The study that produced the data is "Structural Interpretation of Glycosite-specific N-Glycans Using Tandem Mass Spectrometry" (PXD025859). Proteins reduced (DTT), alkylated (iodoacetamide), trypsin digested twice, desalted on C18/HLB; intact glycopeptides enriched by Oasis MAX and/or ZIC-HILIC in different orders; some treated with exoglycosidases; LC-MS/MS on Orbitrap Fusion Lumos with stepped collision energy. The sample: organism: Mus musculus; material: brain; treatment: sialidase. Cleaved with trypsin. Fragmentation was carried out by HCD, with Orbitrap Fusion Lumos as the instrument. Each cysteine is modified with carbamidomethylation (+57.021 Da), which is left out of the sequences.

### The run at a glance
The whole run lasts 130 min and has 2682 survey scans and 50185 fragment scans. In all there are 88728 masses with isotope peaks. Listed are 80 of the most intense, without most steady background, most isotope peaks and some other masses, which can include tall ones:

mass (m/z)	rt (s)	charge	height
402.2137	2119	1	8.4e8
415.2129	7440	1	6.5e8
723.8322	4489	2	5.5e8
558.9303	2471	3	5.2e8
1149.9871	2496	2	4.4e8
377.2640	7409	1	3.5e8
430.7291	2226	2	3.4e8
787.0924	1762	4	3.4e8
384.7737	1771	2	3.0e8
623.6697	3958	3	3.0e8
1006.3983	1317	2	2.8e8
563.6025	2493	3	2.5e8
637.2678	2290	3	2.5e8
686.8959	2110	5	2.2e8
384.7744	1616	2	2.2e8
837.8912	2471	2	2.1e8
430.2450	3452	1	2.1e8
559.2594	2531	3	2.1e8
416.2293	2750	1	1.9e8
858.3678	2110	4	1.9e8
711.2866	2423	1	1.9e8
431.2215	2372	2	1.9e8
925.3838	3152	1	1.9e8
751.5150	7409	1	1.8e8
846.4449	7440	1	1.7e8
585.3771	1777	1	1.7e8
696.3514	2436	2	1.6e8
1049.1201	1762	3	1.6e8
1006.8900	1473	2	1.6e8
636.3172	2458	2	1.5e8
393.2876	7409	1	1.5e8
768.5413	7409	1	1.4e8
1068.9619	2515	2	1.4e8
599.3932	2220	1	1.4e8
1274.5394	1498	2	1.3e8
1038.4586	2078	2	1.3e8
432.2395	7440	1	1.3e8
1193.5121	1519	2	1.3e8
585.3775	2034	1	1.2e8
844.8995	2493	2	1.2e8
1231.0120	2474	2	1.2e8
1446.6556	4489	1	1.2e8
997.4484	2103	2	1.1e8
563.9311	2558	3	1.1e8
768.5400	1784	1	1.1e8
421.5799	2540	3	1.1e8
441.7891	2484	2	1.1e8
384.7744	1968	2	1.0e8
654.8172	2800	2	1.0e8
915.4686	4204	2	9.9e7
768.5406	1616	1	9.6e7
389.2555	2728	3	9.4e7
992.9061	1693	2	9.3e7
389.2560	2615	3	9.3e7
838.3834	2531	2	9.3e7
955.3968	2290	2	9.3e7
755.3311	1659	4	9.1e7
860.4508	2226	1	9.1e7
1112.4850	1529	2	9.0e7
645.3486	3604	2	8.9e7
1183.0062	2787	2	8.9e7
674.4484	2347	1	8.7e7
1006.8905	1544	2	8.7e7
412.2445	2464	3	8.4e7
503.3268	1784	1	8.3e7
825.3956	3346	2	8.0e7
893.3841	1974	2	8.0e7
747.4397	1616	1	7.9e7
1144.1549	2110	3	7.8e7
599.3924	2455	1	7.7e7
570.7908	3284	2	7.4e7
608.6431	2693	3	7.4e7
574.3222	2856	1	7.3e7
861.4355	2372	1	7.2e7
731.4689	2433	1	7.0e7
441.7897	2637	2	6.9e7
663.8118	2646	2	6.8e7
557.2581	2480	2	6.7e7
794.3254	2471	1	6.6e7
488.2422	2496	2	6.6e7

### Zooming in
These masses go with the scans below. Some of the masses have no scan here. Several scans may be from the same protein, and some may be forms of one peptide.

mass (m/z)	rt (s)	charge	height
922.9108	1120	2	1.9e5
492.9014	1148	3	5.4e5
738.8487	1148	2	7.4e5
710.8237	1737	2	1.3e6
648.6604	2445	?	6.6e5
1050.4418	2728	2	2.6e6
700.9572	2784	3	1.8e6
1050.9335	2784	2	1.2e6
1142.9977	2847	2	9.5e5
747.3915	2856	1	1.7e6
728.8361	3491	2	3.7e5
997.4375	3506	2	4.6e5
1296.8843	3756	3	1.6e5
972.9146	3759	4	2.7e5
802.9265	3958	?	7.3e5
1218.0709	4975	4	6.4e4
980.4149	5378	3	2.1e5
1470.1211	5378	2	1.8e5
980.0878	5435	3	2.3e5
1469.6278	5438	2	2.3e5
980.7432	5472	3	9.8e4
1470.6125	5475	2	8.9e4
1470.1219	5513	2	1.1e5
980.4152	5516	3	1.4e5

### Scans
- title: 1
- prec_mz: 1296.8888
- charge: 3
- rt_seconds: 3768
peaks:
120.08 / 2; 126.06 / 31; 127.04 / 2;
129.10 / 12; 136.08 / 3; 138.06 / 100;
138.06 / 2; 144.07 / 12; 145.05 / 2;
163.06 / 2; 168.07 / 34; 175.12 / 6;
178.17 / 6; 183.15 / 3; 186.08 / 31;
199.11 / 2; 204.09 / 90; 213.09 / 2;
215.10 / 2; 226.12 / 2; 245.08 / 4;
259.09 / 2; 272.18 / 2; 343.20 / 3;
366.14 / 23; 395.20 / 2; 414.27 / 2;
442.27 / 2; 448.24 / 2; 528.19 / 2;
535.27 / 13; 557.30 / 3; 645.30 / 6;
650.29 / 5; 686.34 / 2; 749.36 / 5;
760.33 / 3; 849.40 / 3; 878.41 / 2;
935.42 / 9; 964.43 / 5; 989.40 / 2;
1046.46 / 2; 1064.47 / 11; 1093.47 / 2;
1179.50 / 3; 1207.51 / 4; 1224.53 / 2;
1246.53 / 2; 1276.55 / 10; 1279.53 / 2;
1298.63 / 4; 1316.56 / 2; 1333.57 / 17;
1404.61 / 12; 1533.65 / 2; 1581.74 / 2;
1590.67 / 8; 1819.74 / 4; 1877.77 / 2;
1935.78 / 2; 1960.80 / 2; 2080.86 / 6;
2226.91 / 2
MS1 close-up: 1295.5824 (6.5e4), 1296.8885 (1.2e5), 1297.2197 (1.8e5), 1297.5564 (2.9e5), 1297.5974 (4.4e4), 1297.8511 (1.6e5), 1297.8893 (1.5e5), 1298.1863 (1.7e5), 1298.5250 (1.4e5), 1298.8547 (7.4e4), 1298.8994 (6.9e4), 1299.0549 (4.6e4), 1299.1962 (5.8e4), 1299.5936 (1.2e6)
Top hit: KVDVDEYDENKFVDEEDGGDGQ[+0.9840]AGPDEGEVDSCLR
Conf.: fairly confident
Not ruled out: KVDVDEYDENKFVDEEDGGDGQAGPDEGEVDSCLR as its M+1 isotope - doubtful
Source protein: Actin-related protein 2/3 complex subunit 5 (Arpc5, Q9CPW4)
Identified fragments (first sequence): Imm-F = 120.08, Imm-Y = 136.08, y1 = 175.12, internal AGP = 226.12, b3 = 343.20, a4 = 414.27, b4 = 442.27, y3 = 448.24, internal PDEGE = 528.19, y4 = 535.27, b5 = 557.30, y5 = 650.29, b6 = 686.34, y6 = 749.36, b7 = 849.40, y7 = 878.41, y8 = 935.42, b8 = 964.43, y9-18 = 1046.46, y9 = 1064.47, b9 = 1093.47, y10 = 1179.50, b10 = 1207.51, y11 = 1276.55, y12 = 1333.57, y13 = 1404.61, y14 = 1533.65, b13 = 1581.74, y15 = 1590.67, y18 = 1819.74

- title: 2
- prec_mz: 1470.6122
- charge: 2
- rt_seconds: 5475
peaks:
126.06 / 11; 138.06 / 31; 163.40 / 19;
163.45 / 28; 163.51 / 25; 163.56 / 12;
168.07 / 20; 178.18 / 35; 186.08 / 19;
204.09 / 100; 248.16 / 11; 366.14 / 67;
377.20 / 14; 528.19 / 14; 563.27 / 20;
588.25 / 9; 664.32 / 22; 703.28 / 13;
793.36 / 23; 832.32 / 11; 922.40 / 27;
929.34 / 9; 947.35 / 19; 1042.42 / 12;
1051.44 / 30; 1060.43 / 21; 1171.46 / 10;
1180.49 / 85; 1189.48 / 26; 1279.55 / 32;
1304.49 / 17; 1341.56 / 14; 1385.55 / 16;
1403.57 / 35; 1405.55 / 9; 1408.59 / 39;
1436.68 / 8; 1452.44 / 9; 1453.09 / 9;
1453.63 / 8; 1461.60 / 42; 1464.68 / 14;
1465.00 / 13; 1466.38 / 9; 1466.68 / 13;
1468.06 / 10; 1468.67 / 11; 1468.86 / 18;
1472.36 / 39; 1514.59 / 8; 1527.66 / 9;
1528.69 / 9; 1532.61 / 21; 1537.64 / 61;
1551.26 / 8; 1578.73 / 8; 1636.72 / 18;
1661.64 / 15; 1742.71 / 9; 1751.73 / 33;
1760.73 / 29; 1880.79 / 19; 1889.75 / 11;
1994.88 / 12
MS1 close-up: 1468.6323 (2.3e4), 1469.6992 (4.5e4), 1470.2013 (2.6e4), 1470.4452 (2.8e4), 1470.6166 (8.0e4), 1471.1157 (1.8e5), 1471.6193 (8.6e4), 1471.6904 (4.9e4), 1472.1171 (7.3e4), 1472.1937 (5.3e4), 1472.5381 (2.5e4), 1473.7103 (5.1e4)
Top hit: EQ[+0.9840]SELDQ[+0.9840]DLEDVEEVEEEETGEETK
Conf.: fairly confident
Source protein: Nucleosome assembly protein 1-like 1 (Nap1l1, P28656)
Identified fragments: y2 = 248.16, y3 = 377.20, y5 = 563.27, b5 = 588.25, y6 = 664.32, b6 = 703.28, y7 = 793.36, b7 = 832.32, y8 = 922.40, b8-18 = 929.34, b8 = 947.35, b9-18 = 1042.42, y9 = 1051.44, b9 = 1060.43, b10-18 = 1171.46, y10 = 1180.49, b10 = 1189.48, y11 = 1279.55, b11 = 1304.49, y23^2 = 1341.56, b12-18 = 1385.55, b12 = 1403.57, y12 = 1408.59, precursor-18^2 = 1461.60, b13-18 = 1514.59, b13 = 1532.61, y13 = 1537.64, y14 = 1636.72, b14 = 1661.64, b15-18 = 1742.71, y15 = 1751.73, b15 = 1760.73, y16 = 1880.79, b16 = 1889.75

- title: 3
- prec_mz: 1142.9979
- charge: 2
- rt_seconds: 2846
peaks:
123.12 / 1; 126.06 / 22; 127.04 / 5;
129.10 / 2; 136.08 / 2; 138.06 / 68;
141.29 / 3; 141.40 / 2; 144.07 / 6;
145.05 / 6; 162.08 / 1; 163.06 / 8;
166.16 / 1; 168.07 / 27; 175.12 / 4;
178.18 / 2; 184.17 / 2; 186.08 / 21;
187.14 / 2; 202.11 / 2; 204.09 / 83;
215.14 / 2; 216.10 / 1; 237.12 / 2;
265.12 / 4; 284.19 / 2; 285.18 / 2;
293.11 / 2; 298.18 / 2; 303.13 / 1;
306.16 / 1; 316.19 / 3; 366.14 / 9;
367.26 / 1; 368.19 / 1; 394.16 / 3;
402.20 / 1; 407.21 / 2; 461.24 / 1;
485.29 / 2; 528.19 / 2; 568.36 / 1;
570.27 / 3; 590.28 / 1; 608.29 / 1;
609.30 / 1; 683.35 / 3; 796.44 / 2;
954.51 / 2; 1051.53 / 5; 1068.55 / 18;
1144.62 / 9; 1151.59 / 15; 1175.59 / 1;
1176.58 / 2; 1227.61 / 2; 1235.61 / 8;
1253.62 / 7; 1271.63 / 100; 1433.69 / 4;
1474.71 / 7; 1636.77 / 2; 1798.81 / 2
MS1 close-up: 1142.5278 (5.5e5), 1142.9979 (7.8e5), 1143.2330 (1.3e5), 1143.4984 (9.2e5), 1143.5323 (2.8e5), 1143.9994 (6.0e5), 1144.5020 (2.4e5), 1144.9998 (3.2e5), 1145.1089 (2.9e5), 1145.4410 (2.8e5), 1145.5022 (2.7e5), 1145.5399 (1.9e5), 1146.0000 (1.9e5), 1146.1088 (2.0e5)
Top hit: N[+1216.4229]GTILYTMR
Conf.: fairly confident
Source protein: Gamma-aminobutyric acid receptor subunit alpha-3 (Gabra3, P26049) (or a close relative)
Identified fragments: Imm-Y = 136.08, HexNAc fragment = 138.06, HexNAc fragment = 144.07, HexNAc-2H2O = 168.07, y1 = 175.12, HexNAc-H2O = 186.08, internal TI-28 = 187.14, HexNAc = 204.09, internal TI = 215.14, internal YT-28 = 237.12, internal YT = 265.12, y2 = 306.16, HexHexNAc = 366.14, b4-18 = 368.19, y3 = 407.21, Hex2HexNAc = 528.19, y4 = 570.27, y5 = 683.35, y6 = 796.44, y8 = 954.51, Y0 = 1068.55, Y1 = 1271.63, Y2 = 1474.71, Y3 = 1636.77, Y4 = 1798.81

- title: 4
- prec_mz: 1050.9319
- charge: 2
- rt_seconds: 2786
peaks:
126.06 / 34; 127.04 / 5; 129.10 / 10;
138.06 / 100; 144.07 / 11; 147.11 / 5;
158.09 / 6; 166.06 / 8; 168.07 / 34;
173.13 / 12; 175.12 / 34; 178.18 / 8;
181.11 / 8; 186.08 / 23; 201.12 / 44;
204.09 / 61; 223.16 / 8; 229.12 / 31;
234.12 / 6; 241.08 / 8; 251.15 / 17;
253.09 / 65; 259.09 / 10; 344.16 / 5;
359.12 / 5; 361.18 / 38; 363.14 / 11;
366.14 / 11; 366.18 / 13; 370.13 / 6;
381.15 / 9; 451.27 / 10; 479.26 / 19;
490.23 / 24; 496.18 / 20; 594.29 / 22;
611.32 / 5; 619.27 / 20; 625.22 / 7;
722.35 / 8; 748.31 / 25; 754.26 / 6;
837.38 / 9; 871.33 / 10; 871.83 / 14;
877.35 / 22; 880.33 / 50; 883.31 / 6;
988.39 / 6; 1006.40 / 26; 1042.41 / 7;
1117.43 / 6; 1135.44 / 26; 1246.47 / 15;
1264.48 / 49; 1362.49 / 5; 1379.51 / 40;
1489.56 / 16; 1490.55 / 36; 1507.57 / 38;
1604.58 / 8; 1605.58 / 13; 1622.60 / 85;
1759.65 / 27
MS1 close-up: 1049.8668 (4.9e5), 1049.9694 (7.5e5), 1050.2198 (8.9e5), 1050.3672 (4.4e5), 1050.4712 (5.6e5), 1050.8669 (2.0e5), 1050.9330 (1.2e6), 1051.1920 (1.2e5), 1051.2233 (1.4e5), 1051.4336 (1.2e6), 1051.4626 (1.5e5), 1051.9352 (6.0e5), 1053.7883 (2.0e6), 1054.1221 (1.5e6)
Top hit: DLIHDQDEEEEEEEGQ[+0.9840]R
Conf.: fairly confident
Source protein: NSFL1 cofactor p47 (Nsfl1c, Q9CZ44)
Identified fragments: y1-17 = 158.09, y1 = 175.12, a2 = 201.12, internal IH-28 = 223.16, b2 = 229.12, internal EE-18 = 241.08, internal IH = 251.15, internal HD = 253.09, internal EE = 259.09, y3-17 = 344.16, internal DQD = 359.12, y3 = 361.18, internal IHD = 366.18, internal HDQ = 381.15, a4 = 451.27, b4 = 479.26, y4 = 490.23, internal HDQD = 496.18, b5 = 594.29, y5 = 619.27, b6 = 722.35, y6 = 748.31, b7 = 837.38, y14-18^2 = 871.33, y14-17^2 = 871.83, y7 = 877.35, y14^2 = 880.33, y8-18 = 988.39, y8 = 1006.40, precursor-17^2 = 1042.41, y9-18 = 1117.43, y9 = 1135.44, y10-18 = 1246.47, y10 = 1264.48, y11-17 = 1362.49, y11 = 1379.51, y12-18 = 1489.56, y12-17 = 1490.55, y12 = 1507.57, y13-18 = 1604.58, y13-17 = 1605.58, y13 = 1622.60, y14 = 1759.65

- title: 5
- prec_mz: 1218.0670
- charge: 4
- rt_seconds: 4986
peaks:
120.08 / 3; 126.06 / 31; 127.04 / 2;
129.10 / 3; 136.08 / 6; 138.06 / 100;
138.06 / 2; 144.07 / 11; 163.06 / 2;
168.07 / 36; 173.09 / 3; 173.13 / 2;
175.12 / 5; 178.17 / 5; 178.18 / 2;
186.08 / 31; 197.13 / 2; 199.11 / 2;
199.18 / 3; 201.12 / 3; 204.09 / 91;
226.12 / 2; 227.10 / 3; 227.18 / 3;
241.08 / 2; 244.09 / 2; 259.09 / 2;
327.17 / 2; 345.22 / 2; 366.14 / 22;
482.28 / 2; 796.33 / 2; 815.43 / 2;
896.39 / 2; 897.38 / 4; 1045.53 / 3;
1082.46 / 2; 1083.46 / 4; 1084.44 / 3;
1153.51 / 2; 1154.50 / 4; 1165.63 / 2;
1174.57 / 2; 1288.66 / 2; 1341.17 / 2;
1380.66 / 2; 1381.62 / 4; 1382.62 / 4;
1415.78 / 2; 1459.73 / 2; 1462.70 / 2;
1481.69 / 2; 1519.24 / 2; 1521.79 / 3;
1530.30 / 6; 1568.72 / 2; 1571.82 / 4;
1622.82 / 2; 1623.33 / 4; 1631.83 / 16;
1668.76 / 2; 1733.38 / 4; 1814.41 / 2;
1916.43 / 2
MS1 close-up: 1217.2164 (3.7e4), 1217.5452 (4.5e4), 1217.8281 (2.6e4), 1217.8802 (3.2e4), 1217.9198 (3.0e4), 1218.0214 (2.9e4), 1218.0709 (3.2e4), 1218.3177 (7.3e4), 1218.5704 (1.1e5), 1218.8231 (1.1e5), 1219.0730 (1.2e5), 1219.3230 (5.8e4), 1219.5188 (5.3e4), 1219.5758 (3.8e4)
Top hit: ILLQDLSSSAHHLAN[+1809.6661]ATLETEWFHGLR
Conf.: fairly confident
Source protein: Metabotropic glycine receptor (Gpr158, Q8C419)
Identified fragments: Imm-F = 120.08, HexNAc fragment = 138.06, HexNAc fragment = 144.07, HexNAc-2H2O = 168.07, internal AT = 173.09, internal LS-28 = 173.13, y1 = 175.12, HexNAc-H2O = 186.08, a2 = 199.18, internal LS = 201.12, HexNAc = 204.09, b2 = 227.18, internal QD = 244.09, y3 = 345.22, HexHexNAc = 366.14, y4 = 482.28, y6 = 815.43, y8 = 1045.53, b11 = 1165.63, y9 = 1174.57, b13 = 1415.78, y12 = 1459.73, Y0^2 = 1530.30, Y1^2 = 1631.83, Y2^2 = 1733.38, Y3^2 = 1814.41

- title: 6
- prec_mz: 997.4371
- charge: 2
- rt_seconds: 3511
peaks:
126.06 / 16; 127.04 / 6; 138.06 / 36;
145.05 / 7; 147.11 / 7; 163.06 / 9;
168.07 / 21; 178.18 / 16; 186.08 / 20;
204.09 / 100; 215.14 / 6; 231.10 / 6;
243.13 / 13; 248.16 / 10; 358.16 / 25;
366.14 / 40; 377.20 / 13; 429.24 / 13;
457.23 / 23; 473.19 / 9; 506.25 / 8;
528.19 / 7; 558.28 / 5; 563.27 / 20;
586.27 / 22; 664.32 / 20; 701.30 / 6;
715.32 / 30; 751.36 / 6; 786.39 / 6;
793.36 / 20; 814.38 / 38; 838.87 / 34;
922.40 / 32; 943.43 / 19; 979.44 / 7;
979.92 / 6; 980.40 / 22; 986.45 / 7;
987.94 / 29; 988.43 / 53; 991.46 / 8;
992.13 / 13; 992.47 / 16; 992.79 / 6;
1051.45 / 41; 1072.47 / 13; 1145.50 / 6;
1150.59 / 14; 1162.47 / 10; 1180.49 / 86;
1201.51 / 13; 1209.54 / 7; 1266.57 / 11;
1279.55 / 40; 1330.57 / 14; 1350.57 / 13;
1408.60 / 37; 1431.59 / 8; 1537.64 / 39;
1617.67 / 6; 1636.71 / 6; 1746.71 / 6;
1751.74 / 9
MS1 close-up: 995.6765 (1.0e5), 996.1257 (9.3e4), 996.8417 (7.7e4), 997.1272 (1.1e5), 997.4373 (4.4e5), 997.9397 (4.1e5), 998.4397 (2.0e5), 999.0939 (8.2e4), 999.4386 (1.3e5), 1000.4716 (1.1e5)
Relative to scan 2, the neutral mass is about 946.35 Da lighter. Shared peaks include that scan's y8, y9, y10, y11, y12, y13, y14 and y15. Shifted by that mass: that scan's b10 to 243.13 (b2 here), b12 to 457.23 (b4 here), b15 to 814.38 (b7 here).
Top hit: LEDVEEVEEEETGEETK
Conf.: confident
Source protein: Nucleosome assembly protein 1-like 1 (Nap1l1, P28656)
Identified fragments: y1 = 147.11, a2 = 215.14, internal ET = 231.10, b2 = 243.13, y2 = 248.16, b3 = 358.16, y3 = 377.20, a4 = 429.24, b4 = 457.23, internal EDVE = 473.19, y4 = 506.25, a5 = 558.28, y5 = 563.27, b5 = 586.27, y6 = 664.32, b6 = 715.32, a7 = 786.39, y7 = 793.36, b7 = 814.38, y8 = 922.40, b8 = 943.43, precursor-18^2 = 988.43, y9 = 1051.45, b9 = 1072.47, y10-18 = 1162.47, y10 = 1180.49, b10 = 1201.51, y11 = 1279.55, b11 = 1330.57, y12 = 1408.60, b12 = 1431.59, y13 = 1537.64, b14 = 1617.67, y14 = 1636.71, b15 = 1746.71, y15 = 1751.74

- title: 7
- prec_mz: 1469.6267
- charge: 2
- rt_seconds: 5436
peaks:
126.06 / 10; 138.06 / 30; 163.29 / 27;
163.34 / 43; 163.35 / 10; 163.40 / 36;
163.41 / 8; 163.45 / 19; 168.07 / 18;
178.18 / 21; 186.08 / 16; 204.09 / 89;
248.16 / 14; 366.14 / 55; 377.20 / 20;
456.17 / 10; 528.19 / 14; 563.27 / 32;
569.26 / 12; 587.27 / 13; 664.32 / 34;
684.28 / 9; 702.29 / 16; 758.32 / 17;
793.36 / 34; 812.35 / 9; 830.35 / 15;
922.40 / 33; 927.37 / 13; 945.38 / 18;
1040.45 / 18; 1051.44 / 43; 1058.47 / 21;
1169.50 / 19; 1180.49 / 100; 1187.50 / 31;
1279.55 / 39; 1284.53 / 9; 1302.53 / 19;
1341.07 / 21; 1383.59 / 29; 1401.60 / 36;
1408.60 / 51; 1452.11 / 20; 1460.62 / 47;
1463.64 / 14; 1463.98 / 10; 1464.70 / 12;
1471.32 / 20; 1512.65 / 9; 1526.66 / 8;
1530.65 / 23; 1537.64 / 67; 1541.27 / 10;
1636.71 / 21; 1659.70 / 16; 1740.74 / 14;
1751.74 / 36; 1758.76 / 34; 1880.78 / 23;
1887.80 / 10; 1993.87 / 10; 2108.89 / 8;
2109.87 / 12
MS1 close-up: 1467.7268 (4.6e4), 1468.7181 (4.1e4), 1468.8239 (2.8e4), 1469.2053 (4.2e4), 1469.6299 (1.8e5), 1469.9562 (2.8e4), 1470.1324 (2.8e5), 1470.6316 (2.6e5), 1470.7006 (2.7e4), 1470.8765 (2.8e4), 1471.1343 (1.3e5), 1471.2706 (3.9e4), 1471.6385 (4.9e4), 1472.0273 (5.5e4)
Compared with scan 2, the neutral mass is about 1.97 Da lighter. Recurring here: that scan's y9, y10, y11, y12, y13, y14, y15 and y16. Moved by the same mass: scan 2's b7 to 830.35, b8 to 945.38, b9 to 1058.47, b10 to 1187.50, b11 to 1302.53.
Top hit: EQSELDQDLEDVEEVEEEETGEETK
Conf.: confident
Source protein: Nucleosome assembly protein 1-like 1 (Nap1l1, P28656)
Identified fragments: y2 = 248.16, y3 = 377.20, b4-18 = 456.17, y5 = 563.27, b5-18 = 569.26, b5 = 587.27, y6 = 664.32, b6-18 = 684.28, b6 = 702.29, y7 = 793.36, b7-18 = 812.35, b7 = 830.35, y8 = 922.40, b8-18 = 927.37, b8 = 945.38, b9-18 = 1040.45, y9 = 1051.44, b9 = 1058.47, b10-18 = 1169.50, y10 = 1180.49, b10 = 1187.50, y11 = 1279.55, b11-18 = 1284.53, b11 = 1302.53, y23^2 = 1341.07, b12-18 = 1383.59, b12 = 1401.60, y12 = 1408.60, precursor-18^2 = 1460.62, b13-18 = 1512.65, b13 = 1530.65, y13 = 1537.64, y14 = 1636.71, b14 = 1659.70, b15-18 = 1740.74, y15 = 1751.74, b15 = 1758.76, y16 = 1880.78, b16 = 1887.80, y17 = 1993.87, y18 = 2108.89

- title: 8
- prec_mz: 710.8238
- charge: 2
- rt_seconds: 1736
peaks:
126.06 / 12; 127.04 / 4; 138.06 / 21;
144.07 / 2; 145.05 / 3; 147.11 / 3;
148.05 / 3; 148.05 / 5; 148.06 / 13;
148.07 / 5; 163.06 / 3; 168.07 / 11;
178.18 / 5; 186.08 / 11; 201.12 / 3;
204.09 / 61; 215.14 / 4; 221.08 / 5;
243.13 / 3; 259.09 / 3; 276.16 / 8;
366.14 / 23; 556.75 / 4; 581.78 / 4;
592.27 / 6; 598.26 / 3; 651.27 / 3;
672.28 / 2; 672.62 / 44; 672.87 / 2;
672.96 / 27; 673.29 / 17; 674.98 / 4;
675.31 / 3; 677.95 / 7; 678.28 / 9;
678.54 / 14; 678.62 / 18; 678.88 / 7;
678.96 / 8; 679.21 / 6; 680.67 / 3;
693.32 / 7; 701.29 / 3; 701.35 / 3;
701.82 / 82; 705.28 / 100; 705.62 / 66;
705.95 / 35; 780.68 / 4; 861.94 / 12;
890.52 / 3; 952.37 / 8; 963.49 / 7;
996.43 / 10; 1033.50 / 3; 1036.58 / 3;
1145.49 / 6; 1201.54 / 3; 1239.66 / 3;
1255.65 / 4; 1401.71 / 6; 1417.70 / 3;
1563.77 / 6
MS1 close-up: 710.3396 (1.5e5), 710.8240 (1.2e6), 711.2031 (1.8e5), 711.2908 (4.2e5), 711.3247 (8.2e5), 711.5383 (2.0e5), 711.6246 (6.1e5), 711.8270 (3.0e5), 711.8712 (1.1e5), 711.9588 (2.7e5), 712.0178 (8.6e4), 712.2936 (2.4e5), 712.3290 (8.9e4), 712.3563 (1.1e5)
Top hit: no peptide assigned

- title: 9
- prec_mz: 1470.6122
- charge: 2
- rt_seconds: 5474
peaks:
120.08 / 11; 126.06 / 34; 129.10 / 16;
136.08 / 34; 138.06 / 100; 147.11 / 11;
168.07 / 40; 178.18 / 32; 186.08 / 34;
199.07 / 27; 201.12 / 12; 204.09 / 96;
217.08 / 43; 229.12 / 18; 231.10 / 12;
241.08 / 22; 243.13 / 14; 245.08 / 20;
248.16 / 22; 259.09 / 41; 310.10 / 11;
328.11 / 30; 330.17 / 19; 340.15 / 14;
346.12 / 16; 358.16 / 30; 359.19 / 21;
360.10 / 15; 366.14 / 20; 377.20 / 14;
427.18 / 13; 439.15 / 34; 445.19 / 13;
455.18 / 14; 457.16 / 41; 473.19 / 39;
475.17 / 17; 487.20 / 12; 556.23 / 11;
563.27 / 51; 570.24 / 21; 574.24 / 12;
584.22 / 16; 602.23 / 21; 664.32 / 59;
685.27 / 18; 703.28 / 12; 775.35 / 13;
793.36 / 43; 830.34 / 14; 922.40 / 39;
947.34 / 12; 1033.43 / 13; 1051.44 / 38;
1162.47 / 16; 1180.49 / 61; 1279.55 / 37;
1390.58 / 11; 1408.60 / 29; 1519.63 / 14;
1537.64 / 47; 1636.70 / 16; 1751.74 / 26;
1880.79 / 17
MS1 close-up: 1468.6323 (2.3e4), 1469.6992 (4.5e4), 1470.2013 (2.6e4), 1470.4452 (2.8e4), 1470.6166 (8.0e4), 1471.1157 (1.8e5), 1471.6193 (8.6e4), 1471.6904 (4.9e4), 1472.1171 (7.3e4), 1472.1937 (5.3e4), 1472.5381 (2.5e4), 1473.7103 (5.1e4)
Same precursor as scan 2 and at about the same time. Recurring here: scan 2's y9, y10, y11, y12, y13, y14, y15 and y16.
Top hit: EQ[+0.9840]SELDQ[+0.9840]DLEDVEEVEEEETGEETK
Conf.: fairly confident
Source protein: Nucleosome assembly protein 1-like 1 (Nap1l1, P28656)
Identified fragments: y1-18 = 129.10, y1 = 147.11, internal Q[+0.9840]S-18 = 199.07, internal LD-28 = 201.12, internal Q[+0.9840]S = 217.08, internal LD = 229.12, a2 = 231.10, b2-18 = 241.08, internal EL = 243.13, internal DQ[+0.9840] = 245.08, y2 = 248.16, b2 = 259.09, b3-18 = 328.11, internal SEL = 330.17, internal ELD-18 = 340.15, b3 = 346.12, internal ELD = 358.16, y3-18 = 359.19, internal DQ[+0.9840]D = 360.10, y3 = 377.20, internal SELD = 445.19, b4-18 = 457.16, internal LDQ[+0.9840]D = 473.19, b4 = 475.17, internal ELDQ[+0.9840] = 487.20, y5 = 563.27, b5-18 = 570.24, y6 = 664.32, b6-18 = 685.27, b6 = 703.28, y7-18 = 775.35, y7 = 793.36, y8 = 922.40, b8 = 947.34, y9-18 = 1033.43, y9 = 1051.44, y10-18 = 1162.47, y10 = 1180.49, y11 = 1279.55, y12-18 = 1390.58, y12 = 1408.60, y13-18 = 1519.63, y13 = 1537.64, y14 = 1636.70, y15 = 1751.74, y16 = 1880.79

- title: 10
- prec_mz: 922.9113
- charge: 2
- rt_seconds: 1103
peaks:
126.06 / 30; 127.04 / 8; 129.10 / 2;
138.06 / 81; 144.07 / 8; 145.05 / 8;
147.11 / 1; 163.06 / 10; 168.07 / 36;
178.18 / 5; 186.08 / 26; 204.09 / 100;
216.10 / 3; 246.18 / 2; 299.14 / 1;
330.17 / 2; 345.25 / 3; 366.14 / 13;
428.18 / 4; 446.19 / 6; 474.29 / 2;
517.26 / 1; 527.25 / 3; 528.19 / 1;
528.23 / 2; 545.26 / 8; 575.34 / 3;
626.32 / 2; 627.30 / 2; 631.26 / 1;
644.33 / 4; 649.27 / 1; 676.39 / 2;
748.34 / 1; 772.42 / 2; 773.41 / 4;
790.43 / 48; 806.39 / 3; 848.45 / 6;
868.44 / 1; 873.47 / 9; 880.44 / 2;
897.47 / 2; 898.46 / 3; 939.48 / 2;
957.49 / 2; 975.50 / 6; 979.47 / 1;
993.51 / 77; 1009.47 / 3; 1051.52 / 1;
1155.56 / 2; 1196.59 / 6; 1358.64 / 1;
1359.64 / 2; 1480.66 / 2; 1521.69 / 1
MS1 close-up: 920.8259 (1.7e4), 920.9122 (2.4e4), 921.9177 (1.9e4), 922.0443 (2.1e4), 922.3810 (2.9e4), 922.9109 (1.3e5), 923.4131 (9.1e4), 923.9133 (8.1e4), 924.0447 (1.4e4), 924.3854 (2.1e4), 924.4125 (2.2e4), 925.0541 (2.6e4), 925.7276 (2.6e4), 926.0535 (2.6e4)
Top hit: NTTEVVK plus an N-glycan near 1054 Da; its composition is open
Conf.: fairly confident
Source protein: Gamma-aminobutyric acid receptor subunit gamma-2 (Gabrg2, P22723)
Identified fragments: y1-18 = 129.10, HexNAc fragment = 138.06, HexNAc fragment = 144.07, y1 = 147.11, HexNAc-2H2O = 168.07, HexNAc-H2O = 186.08, HexNAc = 204.09, b2 = 216.10, y2 = 246.18, b3-18 = 299.14, internal TEV = 330.17, y3 = 345.25, HexHexNAc = 366.14, b4-18 = 428.18, b4 = 446.19, y4 = 474.29, a5 = 517.26, b5-18 = 527.25, Hex2HexNAc = 528.19, b5-17 = 528.23, b5 = 545.26, y5 = 575.34, b6-18 = 626.32, b6-17 = 627.30, b6 = 644.33, y6 = 676.39, Y0 = 790.43, Y1 = 993.51, Y2 = 1196.59, Y3 = 1358.64, Y3 M+1 = 1359.64

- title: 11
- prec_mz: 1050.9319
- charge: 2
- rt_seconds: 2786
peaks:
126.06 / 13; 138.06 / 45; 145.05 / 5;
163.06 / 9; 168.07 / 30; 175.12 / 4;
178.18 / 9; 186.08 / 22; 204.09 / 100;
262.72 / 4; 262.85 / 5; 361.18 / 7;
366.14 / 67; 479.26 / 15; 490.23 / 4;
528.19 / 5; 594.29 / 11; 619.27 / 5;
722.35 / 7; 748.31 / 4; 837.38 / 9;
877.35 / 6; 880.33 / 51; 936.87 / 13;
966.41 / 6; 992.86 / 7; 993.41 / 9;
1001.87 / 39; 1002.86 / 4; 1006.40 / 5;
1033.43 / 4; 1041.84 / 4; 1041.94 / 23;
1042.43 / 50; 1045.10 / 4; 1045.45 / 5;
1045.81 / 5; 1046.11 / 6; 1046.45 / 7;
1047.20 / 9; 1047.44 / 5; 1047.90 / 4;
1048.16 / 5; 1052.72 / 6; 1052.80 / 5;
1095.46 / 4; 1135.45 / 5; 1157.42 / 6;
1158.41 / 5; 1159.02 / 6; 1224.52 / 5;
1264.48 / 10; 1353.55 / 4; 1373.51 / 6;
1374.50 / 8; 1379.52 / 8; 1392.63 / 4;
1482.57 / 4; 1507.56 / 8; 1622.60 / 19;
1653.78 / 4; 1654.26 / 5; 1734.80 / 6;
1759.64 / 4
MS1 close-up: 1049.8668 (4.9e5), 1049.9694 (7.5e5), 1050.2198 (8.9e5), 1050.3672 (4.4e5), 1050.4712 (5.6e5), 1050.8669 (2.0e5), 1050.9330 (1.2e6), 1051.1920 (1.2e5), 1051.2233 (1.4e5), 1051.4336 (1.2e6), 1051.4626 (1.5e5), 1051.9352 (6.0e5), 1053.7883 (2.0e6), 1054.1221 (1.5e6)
The same precursor as scan 4 and at about the same time. The peaks in common include scan 4's y8, y9, y10, y11, y12, y13, y14 and y14^2.
Top hit: DLIHDQDEEEEEEEGQ[+0.9840]R
Conf.: fairly confident
Source protein: NSFL1 cofactor p47 (Nsfl1c, Q9CZ44)
Identified fragments: y1 = 175.12, y3 = 361.18, b4 = 479.26, y4 = 490.23, b5 = 594.29, y5 = 619.27, b6 = 722.35, y6 = 748.31, b7 = 837.38, y7 = 877.35, y14^2 = 880.33, y15^2 = 936.87, b8 = 966.41, y16^2 = 993.41, y8 = 1006.40, precursor-18^2 = 1041.94, precursor-17^2 = 1042.43, b9 = 1095.46, y9 = 1135.45, b10 = 1224.52, y10 = 1264.48, b11 = 1353.55, y11 = 1379.52, b12 = 1482.57, y12 = 1507.56, y13 = 1622.60, y14 = 1759.64

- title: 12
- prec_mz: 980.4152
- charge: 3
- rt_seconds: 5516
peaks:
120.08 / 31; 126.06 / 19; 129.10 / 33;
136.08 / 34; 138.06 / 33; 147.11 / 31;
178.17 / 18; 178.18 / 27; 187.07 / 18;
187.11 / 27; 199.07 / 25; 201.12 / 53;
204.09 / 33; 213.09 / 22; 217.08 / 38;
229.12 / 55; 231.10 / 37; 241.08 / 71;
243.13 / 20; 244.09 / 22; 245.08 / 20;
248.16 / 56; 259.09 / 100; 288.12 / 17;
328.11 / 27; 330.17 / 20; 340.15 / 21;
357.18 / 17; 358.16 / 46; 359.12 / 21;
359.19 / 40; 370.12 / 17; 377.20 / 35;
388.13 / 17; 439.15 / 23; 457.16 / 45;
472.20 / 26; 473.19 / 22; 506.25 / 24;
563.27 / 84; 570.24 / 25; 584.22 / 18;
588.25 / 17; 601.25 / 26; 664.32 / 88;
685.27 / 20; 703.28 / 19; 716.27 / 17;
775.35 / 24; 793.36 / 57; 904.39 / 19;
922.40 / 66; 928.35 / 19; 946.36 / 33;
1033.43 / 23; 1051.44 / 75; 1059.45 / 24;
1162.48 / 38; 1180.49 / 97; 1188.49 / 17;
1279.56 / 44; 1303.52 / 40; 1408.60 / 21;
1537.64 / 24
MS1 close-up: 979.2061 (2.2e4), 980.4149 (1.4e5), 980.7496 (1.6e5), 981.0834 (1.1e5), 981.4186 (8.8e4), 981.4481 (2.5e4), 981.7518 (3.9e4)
Relative to scan 2, the neutral mass is about 0.99 Da lighter. The peaks in common include that scan's y6, y7, y8, y9, y10, y11, y12 and y13. Moved by the same mass: scan 2's b8 to 946.36, b9 to 1059.45, b10 to 1188.49, b11 to 1303.52.
Top hit: EQ[+0.9840]SELDQDLEDVEEVEEEETGEETK
Conf.: fairly confident
Source protein: Nucleosome assembly protein 1-like 1 (Nap1l1, P28656)
Identified fragments: y1-18 = 129.10, y1 = 147.11, internal GE = 187.07, internal Q[+0.9840]S-18 = 199.07, internal LD-28 = 201.12, internal Q[+0.9840]S = 217.08, internal LD = 229.12, a2 = 231.10, b2-18 = 241.08, internal EL = 243.13, internal DQ = 244.09, internal ED = 245.08, y2 = 248.16, b2 = 259.09, internal ETG = 288.12, b3-18 = 328.11, internal SEL = 330.17, internal ELD-18 = 340.15, internal LDQ = 357.18, internal ELD = 358.16, internal DQD = 359.12, y3-18 = 359.19, internal EEE-18 = 370.12, y3 = 377.20, internal EEE = 388.13, b4-18 = 457.16, internal LDQD = 472.20, internal DLED = 473.19, y4 = 506.25, y5 = 563.27, b5-18 = 570.24, b5 = 588.25, y6 = 664.32, b6-18 = 685.27, b6 = 703.28, y7-18 = 775.35, y7 = 793.36, y8-18 = 904.39, y8 = 922.40, b8-18 = 928.35, b8 = 946.36, y9-18 = 1033.43, y9 = 1051.44, b9 = 1059.45, y10-18 = 1162.48, y10 = 1180.49, b10 = 1188.49, y11 = 1279.56, b11 = 1303.52, y12 = 1408.60, y13 = 1537.64

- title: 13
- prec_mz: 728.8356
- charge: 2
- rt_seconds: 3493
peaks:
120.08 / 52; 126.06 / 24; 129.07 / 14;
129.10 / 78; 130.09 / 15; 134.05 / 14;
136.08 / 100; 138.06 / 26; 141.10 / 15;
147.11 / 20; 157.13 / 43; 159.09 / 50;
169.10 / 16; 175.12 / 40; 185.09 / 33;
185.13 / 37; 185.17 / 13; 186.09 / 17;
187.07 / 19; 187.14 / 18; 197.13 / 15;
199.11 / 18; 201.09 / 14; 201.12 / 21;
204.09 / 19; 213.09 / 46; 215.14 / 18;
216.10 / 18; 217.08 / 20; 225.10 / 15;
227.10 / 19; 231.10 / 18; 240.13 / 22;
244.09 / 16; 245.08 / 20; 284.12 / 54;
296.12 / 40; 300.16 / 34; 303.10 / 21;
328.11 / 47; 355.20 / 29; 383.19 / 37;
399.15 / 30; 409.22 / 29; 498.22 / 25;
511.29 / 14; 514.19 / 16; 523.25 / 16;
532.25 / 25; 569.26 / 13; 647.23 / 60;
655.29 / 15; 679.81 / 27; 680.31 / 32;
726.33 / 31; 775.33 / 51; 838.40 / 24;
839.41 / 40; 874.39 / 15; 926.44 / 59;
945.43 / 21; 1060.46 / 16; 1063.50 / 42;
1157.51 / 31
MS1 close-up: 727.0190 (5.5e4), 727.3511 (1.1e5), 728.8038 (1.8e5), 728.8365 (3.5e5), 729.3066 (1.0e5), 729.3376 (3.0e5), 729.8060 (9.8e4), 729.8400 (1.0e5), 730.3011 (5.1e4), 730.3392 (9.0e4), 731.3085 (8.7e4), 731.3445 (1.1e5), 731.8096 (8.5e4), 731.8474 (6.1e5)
Top hit: IADPDAVKPDDWD
Conf.: confident
Source protein: Calnexin (Canx, P35564)
Identified fragments: y1 = 134.05, a2 = 157.13, Imm-W = 159.09, b2 = 185.13, internal ADP = 284.12, b3 = 300.16, internal DPD = 328.11, internal PDAV = 383.19, internal ADPD = 399.15, internal PDAVK = 511.29, internal PDDW = 514.19, y5 = 647.23, y6 = 775.33, y7 = 874.39, y8 = 945.43, y9 = 1060.46, y10 = 1157.51

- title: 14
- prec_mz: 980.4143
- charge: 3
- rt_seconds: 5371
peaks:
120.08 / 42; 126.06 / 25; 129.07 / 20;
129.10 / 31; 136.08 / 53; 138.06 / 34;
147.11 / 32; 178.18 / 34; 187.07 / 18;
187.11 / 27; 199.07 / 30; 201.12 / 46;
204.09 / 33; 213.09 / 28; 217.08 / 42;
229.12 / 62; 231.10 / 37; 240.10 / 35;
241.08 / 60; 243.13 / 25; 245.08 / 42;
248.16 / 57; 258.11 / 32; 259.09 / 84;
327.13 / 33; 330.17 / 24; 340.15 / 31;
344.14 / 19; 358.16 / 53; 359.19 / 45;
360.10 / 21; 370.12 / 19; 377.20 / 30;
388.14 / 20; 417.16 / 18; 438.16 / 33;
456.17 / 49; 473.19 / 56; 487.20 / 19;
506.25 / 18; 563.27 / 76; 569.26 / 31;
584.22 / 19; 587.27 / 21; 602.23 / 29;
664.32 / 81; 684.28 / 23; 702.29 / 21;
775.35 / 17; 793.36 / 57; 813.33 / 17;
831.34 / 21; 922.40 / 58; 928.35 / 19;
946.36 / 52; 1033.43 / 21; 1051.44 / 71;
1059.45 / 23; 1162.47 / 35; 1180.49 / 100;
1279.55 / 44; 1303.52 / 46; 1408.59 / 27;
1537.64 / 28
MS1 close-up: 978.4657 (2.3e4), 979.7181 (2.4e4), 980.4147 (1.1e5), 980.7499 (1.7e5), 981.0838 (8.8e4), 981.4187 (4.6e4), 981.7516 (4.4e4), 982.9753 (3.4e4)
The same precursor as scan 12, but 2 min earlier. A modification may sit on another residue here, which would move the fragments between the two sites. The peaks in common include that scan's y6, y7, y8, y9, y10, y11, y12 and y13.
Top hit: EQSELDQ[+0.9840]DLEDVEEVEEEETGEETK
Conf.: confident
Source protein: Nucleosome assembly protein 1-like 1 (Nap1l1, P28656)
Identified fragments: y1-18 = 129.10, y1 = 147.11, internal GE = 187.07, internal SE-18 = 199.07, internal LD-28 = 201.12, internal ET-18 = 213.09, internal SE = 217.08, internal LD = 229.12, internal ET = 231.10, b2-18 = 240.10, b2-17 = 241.08, internal EL = 243.13, internal DQ[+0.9840] = 245.08, y2 = 248.16, b2 = 258.11, internal EE = 259.09, b3-18 = 327.13, internal SEL = 330.17, internal ELD-18 = 340.15, internal EDV = 344.14, internal ELD = 358.16, y3-18 = 359.19, internal DQ[+0.9840]D = 360.10, internal EEE-18 = 370.12, y3 = 377.20, internal EEE = 388.14, internal EETG = 417.16, b4-18 = 456.17, internal LDQ[+0.9840]D = 473.19, internal ELDQ[+0.9840] = 487.20, y4 = 506.25, y5 = 563.27, b5-18 = 569.26, b5 = 587.27, y6 = 664.32, b6-18 = 684.28, b6 = 702.29, y7-18 = 775.35, y7 = 793.36, b7-18 = 813.33, b7 = 831.34, y8 = 922.40, b8-18 = 928.35, b8 = 946.36, y9-18 = 1033.43, y9 = 1051.44, b9 = 1059.45, y10-18 = 1162.47, y10 = 1180.49, y11 = 1279.55, b11 = 1303.52, y12 = 1408.59, y13 = 1537.64

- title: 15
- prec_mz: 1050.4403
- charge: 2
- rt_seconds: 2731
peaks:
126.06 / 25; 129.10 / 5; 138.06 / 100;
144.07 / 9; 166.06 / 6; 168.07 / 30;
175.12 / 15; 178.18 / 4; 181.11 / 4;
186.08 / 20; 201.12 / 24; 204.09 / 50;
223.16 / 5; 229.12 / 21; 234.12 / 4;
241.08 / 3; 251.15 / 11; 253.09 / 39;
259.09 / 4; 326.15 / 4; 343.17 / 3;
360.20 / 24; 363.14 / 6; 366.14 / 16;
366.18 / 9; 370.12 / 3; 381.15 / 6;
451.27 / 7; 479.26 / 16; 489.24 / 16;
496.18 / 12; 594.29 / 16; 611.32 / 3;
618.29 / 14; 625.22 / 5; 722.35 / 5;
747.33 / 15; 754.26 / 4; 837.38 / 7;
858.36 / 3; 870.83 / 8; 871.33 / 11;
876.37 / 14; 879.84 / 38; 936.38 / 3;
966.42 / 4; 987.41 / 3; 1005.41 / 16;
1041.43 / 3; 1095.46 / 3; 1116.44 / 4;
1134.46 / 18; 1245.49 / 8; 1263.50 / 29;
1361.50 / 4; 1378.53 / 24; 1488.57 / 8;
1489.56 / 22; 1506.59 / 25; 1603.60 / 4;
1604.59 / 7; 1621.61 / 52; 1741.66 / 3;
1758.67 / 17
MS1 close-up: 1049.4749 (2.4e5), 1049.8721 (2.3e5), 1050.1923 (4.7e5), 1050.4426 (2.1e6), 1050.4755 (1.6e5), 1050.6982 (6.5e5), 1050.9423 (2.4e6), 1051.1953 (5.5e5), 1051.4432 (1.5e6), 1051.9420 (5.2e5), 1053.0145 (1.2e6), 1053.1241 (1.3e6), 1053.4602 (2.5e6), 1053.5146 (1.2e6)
Against scan 4, this peptide measures about 0.98 Da lighter. Shared peaks include that scan's b2, b4, b5, b6, b7 and y1. Shifted by that mass: that scan's y3 to 360.20, y4 to 489.24, y5 to 618.29, y6 to 747.33, y7 to 876.37.
Top hit: DLIHDQDEEEEEEEGQR
Conf.: confident
Source protein: NSFL1 cofactor p47 (Nsfl1c, Q9CZ44)
Identified fragments: y1 = 175.12, a2 = 201.12, internal IH-28 = 223.16, b2 = 229.12, internal EE-18 = 241.08, internal IH = 251.15, internal HD = 253.09, internal EE = 259.09, y3-17 = 343.17, y3 = 360.20, internal IHD = 366.18, internal HDQ = 381.15, a4 = 451.27, b4 = 479.26, y4 = 489.24, internal HDQD = 496.18, b5 = 594.29, y5 = 618.29, b6 = 722.35, y6 = 747.33, b7 = 837.38, y7-18 = 858.36, b14^2 = 870.83, y14-17^2 = 871.33, y7 = 876.37, y14^2 = 879.84, y15^2 = 936.38, b8 = 966.42, y8-18 = 987.41, y8 = 1005.41, precursor-18^2 = 1041.43, b9 = 1095.46, y9-18 = 1116.44, y9 = 1134.46, y10-18 = 1245.49, y10 = 1263.50, y11-17 = 1361.50, y11 = 1378.53, y12-18 = 1488.57, y12-17 = 1489.56, y12 = 1506.59, y13-18 = 1603.60, y13-17 = 1604.59, y13 = 1621.61, y14-17 = 1741.66, y14 = 1758.67

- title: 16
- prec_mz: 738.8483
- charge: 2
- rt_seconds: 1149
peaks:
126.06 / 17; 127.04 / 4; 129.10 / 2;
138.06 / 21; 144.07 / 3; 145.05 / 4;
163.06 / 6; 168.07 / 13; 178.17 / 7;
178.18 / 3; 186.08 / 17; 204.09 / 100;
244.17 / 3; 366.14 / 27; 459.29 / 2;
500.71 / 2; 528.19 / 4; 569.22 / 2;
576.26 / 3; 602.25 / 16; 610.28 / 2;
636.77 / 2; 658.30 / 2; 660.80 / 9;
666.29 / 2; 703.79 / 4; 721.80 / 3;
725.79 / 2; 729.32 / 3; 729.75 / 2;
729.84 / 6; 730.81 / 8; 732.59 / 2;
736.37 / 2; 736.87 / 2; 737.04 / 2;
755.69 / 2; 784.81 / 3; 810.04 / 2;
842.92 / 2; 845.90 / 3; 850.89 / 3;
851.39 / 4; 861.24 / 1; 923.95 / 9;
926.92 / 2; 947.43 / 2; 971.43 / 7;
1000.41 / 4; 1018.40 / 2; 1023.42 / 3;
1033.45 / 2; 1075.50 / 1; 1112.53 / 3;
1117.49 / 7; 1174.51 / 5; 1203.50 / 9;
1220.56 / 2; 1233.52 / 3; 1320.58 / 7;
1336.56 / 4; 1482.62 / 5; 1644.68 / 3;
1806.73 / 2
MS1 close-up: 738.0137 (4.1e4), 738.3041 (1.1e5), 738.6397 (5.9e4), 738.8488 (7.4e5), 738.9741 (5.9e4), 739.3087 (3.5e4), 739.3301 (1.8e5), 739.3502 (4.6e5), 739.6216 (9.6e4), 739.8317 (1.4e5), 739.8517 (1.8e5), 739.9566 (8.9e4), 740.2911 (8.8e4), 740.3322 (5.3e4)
Top hit: GVTGSQDEEDSKPK
Conf.: fairly confident
Source protein: Calnexin (Canx, P35564)
Identified fragments: a2 = 129.10, y2 = 244.17, y4 = 459.29, y11^2 = 610.28, y12^2 = 660.80, precursor-18^2 = 729.84, y8 = 947.43, b10 = 1018.40, y9 = 1075.50, b12 = 1233.52

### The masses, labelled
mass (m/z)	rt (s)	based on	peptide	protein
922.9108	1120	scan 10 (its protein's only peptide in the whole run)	NTTEVVK, glycosylated (about 1054 Da of glycan, composition uncertain)	Gabrg2 (rests on one peptide)
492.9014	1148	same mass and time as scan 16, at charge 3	GVTGSQDEEDSKPK	Canx
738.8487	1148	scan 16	GVTGSQDEEDSKPK	Canx
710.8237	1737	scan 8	unassigned	-
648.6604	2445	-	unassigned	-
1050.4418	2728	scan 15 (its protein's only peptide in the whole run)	DLIHDQDEEEEEEEGQR	Nsfl1c (rests on one peptide)
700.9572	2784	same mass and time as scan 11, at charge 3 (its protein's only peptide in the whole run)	DLIHDQDEEEEEEEGQ[+0.9840]R	Nsfl1c (rests on one peptide)
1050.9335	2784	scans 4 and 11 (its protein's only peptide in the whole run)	DLIHDQDEEEEEEEGQ[+0.9840]R	Nsfl1c (rests on one peptide)
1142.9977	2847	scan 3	N[+1216.4229]GTILYTMR	Gabra3 (or a close relative)
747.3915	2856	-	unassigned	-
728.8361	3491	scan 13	IADPDAVKPDDWD	Canx
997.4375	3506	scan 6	LEDVEEVEEEETGEETK	Nap1l1
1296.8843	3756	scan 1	KVDVDEYDENKFVDEEDGGDGQ[+0.9840]AGPDEGEVDSCLR	Arpc5
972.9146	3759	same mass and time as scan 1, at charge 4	KVDVDEYDENKFVDEEDGGDGQ[+0.9840]AGPDEGEVDSCLR	Arpc5
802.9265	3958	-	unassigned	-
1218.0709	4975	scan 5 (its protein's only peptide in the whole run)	ILLQDLSSSAHHLAN[+1809.6661]ATLETEWFHGLR	Gpr158 (rests on one peptide)
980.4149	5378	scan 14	EQSELDQ[+0.9840]DLEDVEEVEEEETGEETK	Nap1l1
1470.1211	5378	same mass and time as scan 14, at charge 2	EQSELDQ[+0.9840]DLEDVEEVEEEETGEETK	Nap1l1
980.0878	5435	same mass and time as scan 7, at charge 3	EQSELDQDLEDVEEVEEEETGEETK	Nap1l1
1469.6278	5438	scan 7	EQSELDQDLEDVEEVEEEETGEETK	Nap1l1
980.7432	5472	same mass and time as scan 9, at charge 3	EQ[+0.9840]SELDQ[+0.9840]DLEDVEEVEEEETGEETK	Nap1l1
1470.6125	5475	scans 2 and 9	EQ[+0.9840]SELDQ[+0.9840]DLEDVEEVEEEETGEETK	Nap1l1
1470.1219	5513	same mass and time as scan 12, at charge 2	EQ[+0.9840]SELDQDLEDVEEVEEEETGEETK	Nap1l1
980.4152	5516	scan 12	EQ[+0.9840]SELDQDLEDVEEVEEEETGEETK	Nap1l1

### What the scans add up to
- Scans 2, 6, 7, 9, 12 and 14: 2 peptides of Nucleosome assembly protein 1-like 1 (Nap1l1, P28656). These scans cover residues 8-32 of its 391 residues.
- Scans 13 and 16: 2 peptides of Calnexin (Canx, P35564). These scans cover residues 294-306 and 559-572 of its 591 residues.